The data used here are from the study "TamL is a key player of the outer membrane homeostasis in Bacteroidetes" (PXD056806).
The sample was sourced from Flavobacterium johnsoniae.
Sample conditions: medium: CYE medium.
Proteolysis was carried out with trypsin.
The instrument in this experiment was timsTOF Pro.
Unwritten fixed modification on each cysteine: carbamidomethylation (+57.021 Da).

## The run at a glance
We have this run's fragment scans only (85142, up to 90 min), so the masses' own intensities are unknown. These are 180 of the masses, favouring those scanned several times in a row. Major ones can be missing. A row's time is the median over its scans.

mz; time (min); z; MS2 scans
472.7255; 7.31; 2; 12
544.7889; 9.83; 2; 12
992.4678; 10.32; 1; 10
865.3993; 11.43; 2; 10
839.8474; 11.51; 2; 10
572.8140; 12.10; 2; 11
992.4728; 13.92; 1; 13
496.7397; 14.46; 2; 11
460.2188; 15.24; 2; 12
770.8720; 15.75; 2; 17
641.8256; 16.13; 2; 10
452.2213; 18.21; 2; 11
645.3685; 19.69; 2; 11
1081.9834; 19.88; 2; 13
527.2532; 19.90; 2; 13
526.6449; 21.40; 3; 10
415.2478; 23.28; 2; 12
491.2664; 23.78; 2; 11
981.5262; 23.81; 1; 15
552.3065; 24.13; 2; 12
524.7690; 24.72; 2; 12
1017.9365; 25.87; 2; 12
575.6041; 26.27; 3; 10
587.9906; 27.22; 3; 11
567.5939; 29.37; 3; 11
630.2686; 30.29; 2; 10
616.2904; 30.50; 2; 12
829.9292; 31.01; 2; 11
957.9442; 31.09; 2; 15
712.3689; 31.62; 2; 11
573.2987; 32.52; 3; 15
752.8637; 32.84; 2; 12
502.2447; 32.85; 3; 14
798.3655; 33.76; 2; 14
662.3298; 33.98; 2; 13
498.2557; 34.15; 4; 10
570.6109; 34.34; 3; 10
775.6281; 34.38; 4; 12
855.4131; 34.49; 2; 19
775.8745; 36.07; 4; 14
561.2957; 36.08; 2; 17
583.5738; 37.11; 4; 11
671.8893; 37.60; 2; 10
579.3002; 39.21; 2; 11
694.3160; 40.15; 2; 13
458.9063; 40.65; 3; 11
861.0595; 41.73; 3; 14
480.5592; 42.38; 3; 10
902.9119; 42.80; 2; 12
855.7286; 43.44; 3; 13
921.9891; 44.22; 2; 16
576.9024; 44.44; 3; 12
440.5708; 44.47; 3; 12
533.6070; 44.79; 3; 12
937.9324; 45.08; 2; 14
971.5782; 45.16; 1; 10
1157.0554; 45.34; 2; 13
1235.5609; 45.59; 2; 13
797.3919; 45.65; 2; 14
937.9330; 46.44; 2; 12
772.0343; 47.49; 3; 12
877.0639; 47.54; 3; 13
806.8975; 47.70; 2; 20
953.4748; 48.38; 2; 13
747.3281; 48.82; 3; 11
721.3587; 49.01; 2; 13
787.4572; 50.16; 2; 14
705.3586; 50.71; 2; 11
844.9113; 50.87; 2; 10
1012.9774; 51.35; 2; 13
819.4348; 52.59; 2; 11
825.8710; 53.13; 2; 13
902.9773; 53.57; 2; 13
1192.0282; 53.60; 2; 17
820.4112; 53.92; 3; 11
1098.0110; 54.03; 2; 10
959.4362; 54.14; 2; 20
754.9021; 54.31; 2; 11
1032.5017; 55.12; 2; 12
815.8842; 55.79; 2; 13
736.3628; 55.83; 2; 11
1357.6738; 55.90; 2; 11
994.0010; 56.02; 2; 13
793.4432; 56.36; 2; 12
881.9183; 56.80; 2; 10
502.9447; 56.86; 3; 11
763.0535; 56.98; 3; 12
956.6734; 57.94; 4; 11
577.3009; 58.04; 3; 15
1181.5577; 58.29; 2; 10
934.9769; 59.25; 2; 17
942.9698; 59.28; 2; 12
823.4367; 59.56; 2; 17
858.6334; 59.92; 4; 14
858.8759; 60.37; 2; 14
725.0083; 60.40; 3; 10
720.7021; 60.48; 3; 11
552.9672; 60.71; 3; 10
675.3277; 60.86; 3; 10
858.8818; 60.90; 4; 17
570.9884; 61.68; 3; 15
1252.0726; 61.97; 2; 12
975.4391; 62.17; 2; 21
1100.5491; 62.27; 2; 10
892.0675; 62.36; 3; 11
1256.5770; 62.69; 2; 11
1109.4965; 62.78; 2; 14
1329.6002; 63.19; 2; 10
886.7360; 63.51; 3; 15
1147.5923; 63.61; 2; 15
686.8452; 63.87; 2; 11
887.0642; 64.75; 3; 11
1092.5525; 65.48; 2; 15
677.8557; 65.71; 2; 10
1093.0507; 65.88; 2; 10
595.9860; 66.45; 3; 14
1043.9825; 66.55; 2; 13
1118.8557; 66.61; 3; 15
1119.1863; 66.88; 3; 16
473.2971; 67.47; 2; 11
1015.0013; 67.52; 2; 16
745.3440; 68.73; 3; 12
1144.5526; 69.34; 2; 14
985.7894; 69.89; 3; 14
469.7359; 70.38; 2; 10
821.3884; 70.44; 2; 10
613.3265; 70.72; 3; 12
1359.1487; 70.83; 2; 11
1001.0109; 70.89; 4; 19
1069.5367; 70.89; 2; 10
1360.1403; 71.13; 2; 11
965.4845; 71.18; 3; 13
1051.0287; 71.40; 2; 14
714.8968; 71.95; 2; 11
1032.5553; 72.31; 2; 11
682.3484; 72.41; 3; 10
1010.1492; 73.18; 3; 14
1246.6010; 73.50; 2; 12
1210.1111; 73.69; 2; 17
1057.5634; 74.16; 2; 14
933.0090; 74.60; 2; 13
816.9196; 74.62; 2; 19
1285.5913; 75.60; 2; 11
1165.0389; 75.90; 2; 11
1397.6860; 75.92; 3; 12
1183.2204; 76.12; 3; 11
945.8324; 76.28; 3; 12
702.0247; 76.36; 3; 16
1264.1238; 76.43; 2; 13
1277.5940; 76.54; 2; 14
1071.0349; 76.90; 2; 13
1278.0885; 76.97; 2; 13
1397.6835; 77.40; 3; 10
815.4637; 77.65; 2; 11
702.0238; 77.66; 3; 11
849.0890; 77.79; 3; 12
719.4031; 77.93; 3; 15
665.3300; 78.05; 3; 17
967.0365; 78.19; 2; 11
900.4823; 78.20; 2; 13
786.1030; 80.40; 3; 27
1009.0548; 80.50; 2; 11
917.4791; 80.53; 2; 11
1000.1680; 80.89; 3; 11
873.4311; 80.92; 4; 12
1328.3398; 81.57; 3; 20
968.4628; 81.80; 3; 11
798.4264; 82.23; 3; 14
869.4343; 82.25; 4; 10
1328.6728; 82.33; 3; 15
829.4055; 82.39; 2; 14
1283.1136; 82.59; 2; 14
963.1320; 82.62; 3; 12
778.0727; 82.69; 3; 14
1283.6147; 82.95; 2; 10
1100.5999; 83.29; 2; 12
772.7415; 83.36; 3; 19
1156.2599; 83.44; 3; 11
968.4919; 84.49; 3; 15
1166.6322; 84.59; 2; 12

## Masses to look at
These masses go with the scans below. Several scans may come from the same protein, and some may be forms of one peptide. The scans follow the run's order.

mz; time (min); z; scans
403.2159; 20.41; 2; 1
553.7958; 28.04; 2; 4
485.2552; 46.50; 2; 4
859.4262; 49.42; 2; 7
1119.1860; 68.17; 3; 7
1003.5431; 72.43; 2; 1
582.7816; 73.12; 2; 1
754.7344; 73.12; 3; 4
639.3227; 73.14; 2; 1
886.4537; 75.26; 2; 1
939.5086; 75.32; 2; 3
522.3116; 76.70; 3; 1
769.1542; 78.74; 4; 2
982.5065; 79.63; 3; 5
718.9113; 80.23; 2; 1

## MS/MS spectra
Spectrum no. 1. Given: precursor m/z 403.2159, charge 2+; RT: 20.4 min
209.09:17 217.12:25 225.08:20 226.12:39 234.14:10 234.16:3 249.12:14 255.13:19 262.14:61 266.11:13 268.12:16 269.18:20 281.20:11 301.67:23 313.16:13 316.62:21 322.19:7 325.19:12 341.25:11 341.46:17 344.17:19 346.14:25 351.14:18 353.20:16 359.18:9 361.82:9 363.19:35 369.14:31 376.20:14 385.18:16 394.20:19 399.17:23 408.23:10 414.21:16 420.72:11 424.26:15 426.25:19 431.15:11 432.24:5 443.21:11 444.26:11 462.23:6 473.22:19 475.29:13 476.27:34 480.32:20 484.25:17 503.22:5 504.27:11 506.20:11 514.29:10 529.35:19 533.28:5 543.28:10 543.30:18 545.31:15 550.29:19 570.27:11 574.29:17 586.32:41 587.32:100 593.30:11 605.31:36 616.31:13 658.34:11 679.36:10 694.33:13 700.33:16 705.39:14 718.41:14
Ions assigned: y2 at 262.14; y3 at 363.19; y4 at 476.27; y5 at 605.31; y6 at 718.41
Possible identities:
#1 SLEITDK (90%)
Protein: Outer membrane efflux protein (Fjoh_2733, A5FGB1)

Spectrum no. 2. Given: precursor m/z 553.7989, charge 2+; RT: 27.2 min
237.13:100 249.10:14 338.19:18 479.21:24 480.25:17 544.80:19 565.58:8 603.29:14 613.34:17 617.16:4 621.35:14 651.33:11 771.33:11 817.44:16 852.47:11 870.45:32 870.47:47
Ions assigned: y7 at 870.47; b2 at 237.13; b7 at 817.44; prec-H2O++ at 544.80
Possible identities:
#1 VHPEQLIDR (90%)
Protein: Pyrroline-5-carboxylate reductase (proC, A0A1M5R6N8)

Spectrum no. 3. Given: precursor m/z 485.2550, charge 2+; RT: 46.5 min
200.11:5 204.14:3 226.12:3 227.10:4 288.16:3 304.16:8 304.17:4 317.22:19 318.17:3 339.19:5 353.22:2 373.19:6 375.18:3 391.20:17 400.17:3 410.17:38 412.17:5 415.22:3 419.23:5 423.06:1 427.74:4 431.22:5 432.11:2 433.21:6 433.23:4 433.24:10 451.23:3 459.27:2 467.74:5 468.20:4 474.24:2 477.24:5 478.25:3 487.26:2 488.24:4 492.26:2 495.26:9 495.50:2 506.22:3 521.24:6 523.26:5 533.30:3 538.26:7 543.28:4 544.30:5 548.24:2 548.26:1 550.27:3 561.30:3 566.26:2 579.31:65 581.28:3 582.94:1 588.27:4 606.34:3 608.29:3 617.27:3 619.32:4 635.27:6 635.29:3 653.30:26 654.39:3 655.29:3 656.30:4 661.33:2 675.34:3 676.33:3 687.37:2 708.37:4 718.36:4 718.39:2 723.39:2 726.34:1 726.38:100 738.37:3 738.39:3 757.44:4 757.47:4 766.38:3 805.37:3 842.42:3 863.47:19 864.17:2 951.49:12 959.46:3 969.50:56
Ions assigned: y2 at 204.14; y3 at 317.22; y5 at 579.31; y6 at 726.38; y7++ at 427.74; b3 at 391.20; b4 at 538.26; b5 at 653.30; b6 at 766.38; y4-NH3 at 415.22; y5-H2O at 561.30; y6-H2O at 708.37; y7-NH3++ at 419.23; b2-H2O at 226.12; b2-NH3 at 227.10; b3-H2O at 373.19; b4-NH3 at 521.24; b5-H2O at 635.29; b6-NH3++ at 375.18; prec at 969.50; FFD internal at 410.17; FDIG internal at 433.21; FFDI internal at 523.26
Possible identities:
#1 DKFFDIGK (99%)
Protein: Outer membrane efflux protein (Fjoh_2733, A5FGB1)

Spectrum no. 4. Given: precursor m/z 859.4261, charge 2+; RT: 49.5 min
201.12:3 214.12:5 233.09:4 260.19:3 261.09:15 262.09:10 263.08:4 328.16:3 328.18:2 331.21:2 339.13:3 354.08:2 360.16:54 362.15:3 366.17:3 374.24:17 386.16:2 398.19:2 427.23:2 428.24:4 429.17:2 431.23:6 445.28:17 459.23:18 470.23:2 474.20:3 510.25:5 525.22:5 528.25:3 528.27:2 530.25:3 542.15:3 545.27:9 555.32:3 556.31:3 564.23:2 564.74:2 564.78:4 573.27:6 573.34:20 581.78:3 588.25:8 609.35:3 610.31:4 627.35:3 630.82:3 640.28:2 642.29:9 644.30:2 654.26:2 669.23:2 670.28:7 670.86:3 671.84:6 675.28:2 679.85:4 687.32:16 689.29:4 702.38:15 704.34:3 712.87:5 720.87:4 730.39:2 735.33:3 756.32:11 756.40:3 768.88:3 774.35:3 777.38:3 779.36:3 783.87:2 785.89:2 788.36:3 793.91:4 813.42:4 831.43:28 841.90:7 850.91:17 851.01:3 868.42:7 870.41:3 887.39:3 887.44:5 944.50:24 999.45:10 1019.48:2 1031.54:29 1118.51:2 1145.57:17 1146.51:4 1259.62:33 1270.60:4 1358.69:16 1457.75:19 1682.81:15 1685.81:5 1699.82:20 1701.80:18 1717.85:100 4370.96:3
Ions assigned: y2 at 260.19; y3 at 374.24; y4 at 445.28; y5 at 573.34; y6 at 702.38; y7 at 831.43; y8 at 944.50; y9 at 1031.54; y10 at 1145.57; y11 at 1259.62; y12 at 1358.69; y12++ at 679.85; y13 at 1457.75; y14++ at 793.91; b2 at 261.09; b3 at 360.16; b4 at 459.23; b5 at 573.27; b6 at 687.32; b7 at 774.35; b8 at 887.44; y4-NH3 at 428.24; y5-NH3 at 556.31; y7-H2O at 813.42; y10-NH3++ at 564.78; y12-H2O++ at 670.86; y13-NH3++ at 720.87; b6-NH3 at 670.28; b7-H2O at 756.32; b8-NH3 at 870.41; b9-NH3 at 999.45; a2 at 233.09; a4 at 431.23; a5 at 545.27; prec-NH3++ at 850.91; prec at 1717.85; SI internal at 201.12
Possible identities:
#1 MEVVNNSIEEQANLK (99%)
Protein: Outer membrane efflux protein (Fjoh_2733, A5FGB1)

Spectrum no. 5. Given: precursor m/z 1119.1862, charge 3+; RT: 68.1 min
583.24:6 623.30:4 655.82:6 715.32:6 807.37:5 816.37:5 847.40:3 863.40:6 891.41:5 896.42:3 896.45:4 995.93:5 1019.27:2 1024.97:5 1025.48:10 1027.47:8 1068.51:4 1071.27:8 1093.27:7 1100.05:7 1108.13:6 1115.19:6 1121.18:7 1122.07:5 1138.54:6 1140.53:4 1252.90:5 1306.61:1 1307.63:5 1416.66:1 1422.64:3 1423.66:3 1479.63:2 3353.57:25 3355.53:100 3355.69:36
Ions assigned: no ion series assigned
Possible identities: no confident match

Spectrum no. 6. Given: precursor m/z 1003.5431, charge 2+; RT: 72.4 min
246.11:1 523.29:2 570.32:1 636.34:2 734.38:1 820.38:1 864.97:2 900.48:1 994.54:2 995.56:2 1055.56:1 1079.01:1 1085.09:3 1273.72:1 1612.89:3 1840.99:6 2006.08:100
Ions assigned: y5 at 636.34; b10 at 1055.56; b15 at 1612.89; b17 at 1840.99; b14-NH3++ at 734.38; prec-H2O++ at 994.54; prec at 2006.08
Possible identities:
#1 KLALSGEELNTTINKDLF (60%)
Protein: Outer membrane efflux protein (Fjoh_2733, A5FGB1), if the peptide is right

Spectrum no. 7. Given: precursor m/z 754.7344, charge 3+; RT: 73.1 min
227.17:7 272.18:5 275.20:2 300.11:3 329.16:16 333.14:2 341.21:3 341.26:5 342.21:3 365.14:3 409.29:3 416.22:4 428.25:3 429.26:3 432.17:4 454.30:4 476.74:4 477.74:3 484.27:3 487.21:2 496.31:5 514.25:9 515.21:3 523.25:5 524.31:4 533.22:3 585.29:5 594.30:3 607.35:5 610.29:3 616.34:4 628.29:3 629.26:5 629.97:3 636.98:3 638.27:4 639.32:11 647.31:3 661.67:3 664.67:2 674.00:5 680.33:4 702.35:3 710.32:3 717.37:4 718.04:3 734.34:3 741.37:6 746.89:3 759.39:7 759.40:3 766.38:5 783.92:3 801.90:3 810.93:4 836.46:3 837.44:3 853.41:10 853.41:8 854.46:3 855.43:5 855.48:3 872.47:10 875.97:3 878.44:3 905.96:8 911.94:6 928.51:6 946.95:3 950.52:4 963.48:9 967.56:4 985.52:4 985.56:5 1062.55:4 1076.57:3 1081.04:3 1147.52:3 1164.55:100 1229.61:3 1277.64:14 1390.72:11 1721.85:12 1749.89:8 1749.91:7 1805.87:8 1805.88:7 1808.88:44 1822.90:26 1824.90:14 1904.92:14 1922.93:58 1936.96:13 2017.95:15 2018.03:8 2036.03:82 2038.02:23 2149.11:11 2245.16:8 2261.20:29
Ions assigned: y4 at 523.25; y5 at 638.27; y6 at 766.38; y7 at 853.41; y8++ at 476.74; y10 at 1164.55; y11 at 1277.64; y11++ at 639.32; y12 at 1390.72; y15 at 1721.85; y16 at 1808.88; y17 at 1922.93; y18 at 2036.03; y19 at 2149.11; b2 at 227.17; b4 at 454.30; b8 at 872.47; b9 at 985.56; y10-NH3 at 1147.52; y14-H2O++ at 801.90; y17-H2O at 1904.92; y18-H2O at 2018.03; b5-NH3 at 524.31; b8-H2O at 854.46; b8-NH3 at 855.43; b9-H2O at 967.56; LNST internal at 416.22; LLNS internal at 428.25; NSTE internal at 432.17
Possible identities:
#1 LLLNSTETIIPDVSKDDFNK (99%)
Protein: Outer membrane efflux protein (Fjoh_2733, A5FGB1)

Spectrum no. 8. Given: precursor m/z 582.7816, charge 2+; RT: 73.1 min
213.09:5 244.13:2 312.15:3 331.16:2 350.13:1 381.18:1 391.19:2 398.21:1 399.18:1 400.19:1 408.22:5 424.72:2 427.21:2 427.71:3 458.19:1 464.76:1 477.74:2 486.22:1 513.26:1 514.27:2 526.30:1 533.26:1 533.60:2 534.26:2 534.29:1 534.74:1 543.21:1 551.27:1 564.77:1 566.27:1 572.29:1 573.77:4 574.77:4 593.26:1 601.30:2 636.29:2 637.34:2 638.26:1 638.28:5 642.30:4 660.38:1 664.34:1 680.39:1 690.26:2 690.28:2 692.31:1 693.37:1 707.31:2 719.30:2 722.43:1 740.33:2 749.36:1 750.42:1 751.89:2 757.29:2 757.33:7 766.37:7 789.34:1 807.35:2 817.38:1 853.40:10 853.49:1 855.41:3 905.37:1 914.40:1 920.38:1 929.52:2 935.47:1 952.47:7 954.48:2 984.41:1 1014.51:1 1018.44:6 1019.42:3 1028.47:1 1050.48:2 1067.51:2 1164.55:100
Ions assigned: y3 at 408.22; y5 at 638.28; y6 at 766.37; y7 at 853.40; y7++ at 427.21; y8 at 952.47; y9 at 1067.51; y9++ at 534.26; b2 at 213.09; b3 at 312.15; b4 at 399.18; b6 at 642.30; b7 at 757.33; b9 at 1018.44; y2-NH3 at 244.13; y6-NH3 at 749.36; y9-NH3 at 1050.48; b4-H2O at 381.18; prec-H2O++ at 573.77; prec at 1164.55; SKD internal at 331.16
Possible identities:
#1 PDVSKDDFNK (99%)
Protein: Outer membrane efflux protein (Fjoh_2733, A5FGB1)

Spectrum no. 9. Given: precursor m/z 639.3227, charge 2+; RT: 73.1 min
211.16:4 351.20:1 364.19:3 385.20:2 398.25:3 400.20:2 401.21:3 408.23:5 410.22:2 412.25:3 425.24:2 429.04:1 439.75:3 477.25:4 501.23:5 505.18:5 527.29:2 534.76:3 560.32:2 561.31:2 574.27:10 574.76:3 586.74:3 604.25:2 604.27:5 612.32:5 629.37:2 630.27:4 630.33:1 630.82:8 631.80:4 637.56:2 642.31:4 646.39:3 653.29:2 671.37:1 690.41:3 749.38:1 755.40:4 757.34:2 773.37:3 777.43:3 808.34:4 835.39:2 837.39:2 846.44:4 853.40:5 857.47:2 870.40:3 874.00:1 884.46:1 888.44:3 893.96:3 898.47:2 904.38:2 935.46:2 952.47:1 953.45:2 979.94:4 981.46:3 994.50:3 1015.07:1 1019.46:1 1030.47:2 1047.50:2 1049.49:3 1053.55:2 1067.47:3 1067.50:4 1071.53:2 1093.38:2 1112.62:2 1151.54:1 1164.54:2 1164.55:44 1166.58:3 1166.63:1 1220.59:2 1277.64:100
Against scan 8, this peptide measures about 113.08 Da heavier. The peaks in common include that scan's y3, y7, y8 and y9. Moved by the same mass: that scan's b3 to 425.24 (b4 here).
Ions assigned: y3 at 408.23; y7 at 853.40; y8 at 952.47; y9 at 1067.50; y10 at 1164.55; b4 at 425.24; b7 at 755.40; y7-H2O at 835.39; y8-NH3 at 935.46; y9-H2O at 1049.49; y10-NH3++ at 574.27; prec-H2O++ at 630.33; prec-NH3++ at 630.82; prec at 1277.64; PDVSKD internal at 642.31
Possible identities:
#1 IPDVSKDDFNK (99%)
Protein: Outer membrane efflux protein (Fjoh_2733, A5FGB1)

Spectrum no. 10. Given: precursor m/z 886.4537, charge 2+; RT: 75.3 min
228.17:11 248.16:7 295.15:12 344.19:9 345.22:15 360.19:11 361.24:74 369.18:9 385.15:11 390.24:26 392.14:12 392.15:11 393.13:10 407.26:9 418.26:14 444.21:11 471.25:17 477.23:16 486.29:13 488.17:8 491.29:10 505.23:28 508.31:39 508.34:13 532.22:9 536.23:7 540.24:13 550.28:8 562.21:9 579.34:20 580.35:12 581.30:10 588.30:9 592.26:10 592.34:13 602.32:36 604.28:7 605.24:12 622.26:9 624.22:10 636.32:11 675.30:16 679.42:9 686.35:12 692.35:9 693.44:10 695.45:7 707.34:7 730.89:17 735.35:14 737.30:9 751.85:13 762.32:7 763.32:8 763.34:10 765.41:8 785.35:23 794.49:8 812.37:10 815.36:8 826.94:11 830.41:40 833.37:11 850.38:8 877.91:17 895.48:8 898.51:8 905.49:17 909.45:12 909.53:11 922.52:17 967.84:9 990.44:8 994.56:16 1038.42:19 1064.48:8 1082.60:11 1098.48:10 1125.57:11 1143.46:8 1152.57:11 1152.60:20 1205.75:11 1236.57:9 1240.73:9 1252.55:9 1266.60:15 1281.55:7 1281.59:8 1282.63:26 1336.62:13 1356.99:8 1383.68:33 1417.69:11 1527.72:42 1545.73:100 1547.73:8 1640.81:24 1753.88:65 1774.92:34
Ions assigned: y2 at 248.16; y3 at 361.24; y4 at 508.31; y8 at 922.52; y10 at 1152.57; y13 at 1545.73; b3 at 390.24; b4 at 491.29; b6 at 735.35; b7 at 850.38; y8-NH3 at 905.49; y13-H2O at 1527.72; y14-H2O at 1640.81; b5-H2O at 602.32
Possible identities:
#1 ILYTEDDETLAFLTK (99%)
Protein: DNA-binding response regulator, OmpR family, contains REC and winged-helix (WHTH) domain (SAMN05444388_102548, A0A1M5JIF4)

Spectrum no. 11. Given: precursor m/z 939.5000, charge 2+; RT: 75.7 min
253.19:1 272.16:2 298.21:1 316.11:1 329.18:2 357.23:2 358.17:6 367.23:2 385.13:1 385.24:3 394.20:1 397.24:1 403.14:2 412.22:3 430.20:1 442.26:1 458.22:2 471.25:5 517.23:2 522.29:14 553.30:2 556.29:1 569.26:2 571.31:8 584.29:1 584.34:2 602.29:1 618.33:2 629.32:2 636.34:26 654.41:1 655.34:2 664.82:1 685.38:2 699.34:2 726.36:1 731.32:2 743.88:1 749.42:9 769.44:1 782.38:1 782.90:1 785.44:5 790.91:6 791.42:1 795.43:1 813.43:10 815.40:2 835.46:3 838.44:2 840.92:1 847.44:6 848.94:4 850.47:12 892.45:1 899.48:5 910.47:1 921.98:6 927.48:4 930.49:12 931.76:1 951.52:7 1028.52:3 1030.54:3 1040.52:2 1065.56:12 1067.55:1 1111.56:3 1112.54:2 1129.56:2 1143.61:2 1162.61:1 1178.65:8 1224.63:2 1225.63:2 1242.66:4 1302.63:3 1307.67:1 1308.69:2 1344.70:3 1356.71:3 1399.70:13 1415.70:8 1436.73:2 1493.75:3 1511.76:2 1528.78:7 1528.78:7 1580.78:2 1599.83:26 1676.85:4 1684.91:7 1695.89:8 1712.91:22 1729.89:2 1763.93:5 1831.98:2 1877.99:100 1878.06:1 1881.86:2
Ions assigned: y3 at 394.20; y4 at 522.29; y5 at 636.34; y6 at 749.42; y7 at 850.47; y8 at 951.52; y9 at 1065.56; y10 at 1178.65; y11 at 1307.67; y12 at 1436.73; y13 at 1493.75; y14 at 1580.78; y14++ at 790.91; y15++ at 847.44; b3 at 298.21; b4 at 385.24; b5 at 442.26; b6 at 571.31; b8 at 813.43; b9 at 927.48; b10 at 1028.52; b11 at 1129.56; b12 at 1242.66; b13 at 1356.71; b15 at 1599.83; b16 at 1712.91; y5-H2O at 618.33; y14-NH3++ at 782.38; y15-NH3 at 1676.85; y15-H2O++ at 838.44; b4-H2O at 367.23; b6-H2O at 553.30; b8-H2O at 795.43; b11-H2O at 1111.56; b11-NH3 at 1112.54; b12-H2O at 1224.63; b12-NH3 at 1225.63; b15-H2O++ at 791.42; b16-NH3 at 1695.89; a8 at 785.44; a9 at 899.48; a16 at 1684.91; prec-H2O++ at 930.49; prec at 1877.99; ALS internal at 272.16; LNT internal at 329.18; NKD internal at 358.17; SGEE internal at 403.14; ELNT internal at 458.22; INKD internal at 471.25
Possible identities:
#1 LALSGEELNTTINKDLF (99%)
Protein: Outer membrane efflux protein (Fjoh_2733, A5FGB1)

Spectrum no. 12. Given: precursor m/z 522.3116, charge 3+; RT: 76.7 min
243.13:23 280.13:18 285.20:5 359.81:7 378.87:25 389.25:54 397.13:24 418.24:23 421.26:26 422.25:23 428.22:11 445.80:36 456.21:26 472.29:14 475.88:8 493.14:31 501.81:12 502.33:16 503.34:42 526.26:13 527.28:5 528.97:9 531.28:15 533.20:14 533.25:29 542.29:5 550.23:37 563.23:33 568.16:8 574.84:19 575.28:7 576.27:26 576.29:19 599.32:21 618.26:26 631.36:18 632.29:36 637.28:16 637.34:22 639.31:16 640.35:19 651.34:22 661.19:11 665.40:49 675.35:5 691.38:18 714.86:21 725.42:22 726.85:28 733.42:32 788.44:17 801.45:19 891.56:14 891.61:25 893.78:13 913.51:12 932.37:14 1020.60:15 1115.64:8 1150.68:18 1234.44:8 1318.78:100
Ions assigned: y4 at 389.25; y5 at 502.33; y6 at 665.40; y8 at 891.56; y10++ at 574.84; y12 at 1318.78; y13++ at 733.42; y9-NH3++ at 501.81; GIEQ internal at 428.22
Possible identities:
#1 VFGIEQLIYLGGKK (99%)
Protein: Outer membrane efflux protein (Fjoh_2733, A5FGB1)

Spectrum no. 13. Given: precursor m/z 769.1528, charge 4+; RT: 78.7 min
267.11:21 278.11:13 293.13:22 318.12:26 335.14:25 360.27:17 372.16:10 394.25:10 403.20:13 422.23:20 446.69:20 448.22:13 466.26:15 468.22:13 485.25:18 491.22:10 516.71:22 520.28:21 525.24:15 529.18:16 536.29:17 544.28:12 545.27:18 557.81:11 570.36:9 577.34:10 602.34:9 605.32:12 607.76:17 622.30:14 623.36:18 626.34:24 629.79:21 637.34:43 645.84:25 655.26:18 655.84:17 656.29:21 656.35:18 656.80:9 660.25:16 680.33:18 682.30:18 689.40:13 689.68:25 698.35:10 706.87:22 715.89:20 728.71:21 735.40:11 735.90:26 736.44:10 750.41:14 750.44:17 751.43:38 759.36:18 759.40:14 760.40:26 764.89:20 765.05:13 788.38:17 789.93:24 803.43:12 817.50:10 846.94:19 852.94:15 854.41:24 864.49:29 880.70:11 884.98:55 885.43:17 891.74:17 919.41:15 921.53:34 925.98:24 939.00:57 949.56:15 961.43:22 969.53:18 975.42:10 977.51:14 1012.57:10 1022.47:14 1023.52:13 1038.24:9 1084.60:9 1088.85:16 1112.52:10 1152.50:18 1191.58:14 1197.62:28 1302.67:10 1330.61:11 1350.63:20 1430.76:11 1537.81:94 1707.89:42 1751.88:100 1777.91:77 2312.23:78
Ions assigned: y3 at 422.23; y4 at 536.29; y5 at 637.34; y6 at 750.41; y10 at 1197.62; b6 at 689.40; b7 at 817.50; b13 at 1430.76; b13++ at 715.89; b16 at 1777.91; b17++ at 939.00; b17+++ at 626.34; b13-H2O++ at 706.87; prec-NH3++++ at 764.89
Possible identities:
#1 KNYAVIKPTVNSDFEAVYNGILTNFQK (90%)
Protein: Outer membrane efflux protein (Fjoh_2733, A5FGB1)

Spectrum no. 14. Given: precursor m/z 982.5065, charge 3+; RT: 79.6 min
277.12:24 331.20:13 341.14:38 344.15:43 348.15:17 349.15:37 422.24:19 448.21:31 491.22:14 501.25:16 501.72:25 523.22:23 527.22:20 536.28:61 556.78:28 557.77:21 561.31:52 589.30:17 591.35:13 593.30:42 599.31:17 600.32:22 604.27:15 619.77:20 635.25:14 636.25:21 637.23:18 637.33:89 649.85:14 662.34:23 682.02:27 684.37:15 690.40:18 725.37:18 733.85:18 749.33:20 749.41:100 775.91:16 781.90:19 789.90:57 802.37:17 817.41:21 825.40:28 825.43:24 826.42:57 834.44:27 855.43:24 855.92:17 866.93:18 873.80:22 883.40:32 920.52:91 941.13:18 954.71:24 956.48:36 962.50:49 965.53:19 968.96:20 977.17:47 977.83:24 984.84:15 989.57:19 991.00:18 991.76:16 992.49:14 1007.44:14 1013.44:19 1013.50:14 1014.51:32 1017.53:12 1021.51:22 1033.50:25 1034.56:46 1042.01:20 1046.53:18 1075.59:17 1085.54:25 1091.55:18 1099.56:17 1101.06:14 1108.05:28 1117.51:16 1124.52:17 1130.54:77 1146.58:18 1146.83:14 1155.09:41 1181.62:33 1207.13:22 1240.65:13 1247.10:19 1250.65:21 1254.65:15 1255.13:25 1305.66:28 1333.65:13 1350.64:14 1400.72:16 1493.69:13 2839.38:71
Relative to scan 13, the neutral mass is about 128.08 Da lighter. Recurring here: that scan's y3, y4 and y5. Moved by the same mass: that scan's b6 to 561.31 (b5 here).
Ions assigned: y3 at 422.24; y4 at 536.28; y5 at 637.33; y8 at 920.52; y9 at 1034.56; y10++ at 599.31; y12++ at 684.37; b3 at 349.15; b4 at 448.21; b5 at 561.31; b13++ at 725.37; b14++ at 789.90; b15++ at 825.40; b17++ at 956.48; b18++ at 1013.50; b19++ at 1042.01; b21++ at 1155.09; y9-NH3 at 1017.53; y18-NH3++ at 1021.51; y22-H2O++ at 1240.65; b19-NH3++ at 1033.50; b21-NH3++ at 1146.58; FEA internal at 348.15; TNFQ internal at 491.22
Possible identities:
#1 NYAVIKPTVNSDFEAVYNGILTNFQK (99%)
Protein: Outer membrane efflux protein (Fjoh_2733, A5FGB1)

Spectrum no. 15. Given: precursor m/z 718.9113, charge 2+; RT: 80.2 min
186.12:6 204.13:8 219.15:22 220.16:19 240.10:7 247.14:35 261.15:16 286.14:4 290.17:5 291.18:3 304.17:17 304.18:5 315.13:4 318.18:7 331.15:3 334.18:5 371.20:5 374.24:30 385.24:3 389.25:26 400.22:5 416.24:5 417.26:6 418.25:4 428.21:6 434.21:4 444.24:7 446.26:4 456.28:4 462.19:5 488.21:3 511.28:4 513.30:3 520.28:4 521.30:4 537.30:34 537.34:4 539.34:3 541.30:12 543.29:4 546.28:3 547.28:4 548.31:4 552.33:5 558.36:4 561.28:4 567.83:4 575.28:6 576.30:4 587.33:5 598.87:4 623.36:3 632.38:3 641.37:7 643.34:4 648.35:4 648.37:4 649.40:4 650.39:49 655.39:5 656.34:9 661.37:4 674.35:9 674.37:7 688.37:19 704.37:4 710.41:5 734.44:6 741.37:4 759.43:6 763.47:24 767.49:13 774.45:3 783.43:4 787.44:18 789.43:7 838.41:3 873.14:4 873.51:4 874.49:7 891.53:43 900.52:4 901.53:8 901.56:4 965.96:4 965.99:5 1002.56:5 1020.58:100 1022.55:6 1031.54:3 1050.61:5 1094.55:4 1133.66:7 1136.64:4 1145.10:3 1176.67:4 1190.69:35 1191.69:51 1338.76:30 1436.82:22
Against scan 12, this peptide measures about 128.10 Da lighter. Shifted by that mass: that scan's y4 to 261.15 (y3 here), y6 to 537.30 (y5 here), y8 to 763.47 (y7 here), y12 to 1190.69 (y11 here).
Ions assigned: y2 at 204.13; y3 at 261.15; y4 at 374.24; y5 at 537.30; y6 at 650.39; y7 at 763.47; y8 at 891.53; y8++ at 446.26; y9 at 1020.58; y10 at 1133.66; y11 at 1190.69; b2 at 247.14; b3 at 304.17; b4 at 417.26; b5 at 546.28; b6 at 674.35; b7 at 787.44; b8 at 900.52; b10 at 1176.67; y2-H2O at 186.12; y5-NH3 at 520.28; y8-NH3 at 874.49; y9-H2O at 1002.56; y11-NH3++ at 587.33; b6-H2O at 656.34; a2 at 219.15; a4 at 389.25; prec-NH3++ at 710.41; prec at 1436.82; YLG internal at 334.18; GIEQ internal at 428.21; y11 iso1 at 1191.69
Possible identities:
#1 VFGIEQLIYLGGK (99%)
Protein: Outer membrane efflux protein (Fjoh_2733, A5FGB1)

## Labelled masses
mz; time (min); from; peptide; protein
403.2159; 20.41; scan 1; SLEITDK; Outer membrane efflux protein (A5FGB1)
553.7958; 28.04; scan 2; VHPEQLIDR; proC
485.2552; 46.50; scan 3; DKFFDIGK; Outer membrane efflux protein (A5FGB1)
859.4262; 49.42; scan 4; MEVVNNSIEEQANLK; Outer membrane efflux protein (A5FGB1)
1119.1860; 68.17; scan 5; no label; -
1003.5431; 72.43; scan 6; KLALSGEELNTTINKDLF (uncertain); Outer membrane efflux protein (A5FGB1), if the peptide is right
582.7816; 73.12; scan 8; PDVSKDDFNK; Outer membrane efflux protein (A5FGB1)
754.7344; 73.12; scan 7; LLLNSTETIIPDVSKDDFNK; Outer membrane efflux protein (A5FGB1)
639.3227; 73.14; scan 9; IPDVSKDDFNK; Outer membrane efflux protein (A5FGB1)
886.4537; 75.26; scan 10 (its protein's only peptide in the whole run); ILYTEDDETLAFLTK; DNA-binding response regulator, OmpR family, contains REC and winged-helix (WHTH) domain (A0A1M5JIF4) (rests on one peptide)
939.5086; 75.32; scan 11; LALSGEELNTTINKDLF; Outer membrane efflux protein (A5FGB1)
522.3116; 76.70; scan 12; VFGIEQLIYLGGKK; Outer membrane efflux protein (A5FGB1)
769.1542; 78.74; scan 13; KNYAVIKPTVNSDFEAVYNGILTNFQK; Outer membrane efflux protein (A5FGB1)
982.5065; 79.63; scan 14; NYAVIKPTVNSDFEAVYNGILTNFQK; Outer membrane efflux protein (A5FGB1)
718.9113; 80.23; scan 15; VFGIEQLIYLGGK; Outer membrane efflux protein (A5FGB1)

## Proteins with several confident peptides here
- Scans 1, 3, 4, 7, 8, 9, 11, 12, 13, 14 and 15: 11 peptides of Outer membrane efflux protein (Fjoh_2733, A5FGB1). These scans cover residues 76-83, 88-101, 143-149, 190-224, 344-370 and 399-415 of its 415 residues. Scan 6 may belong here too.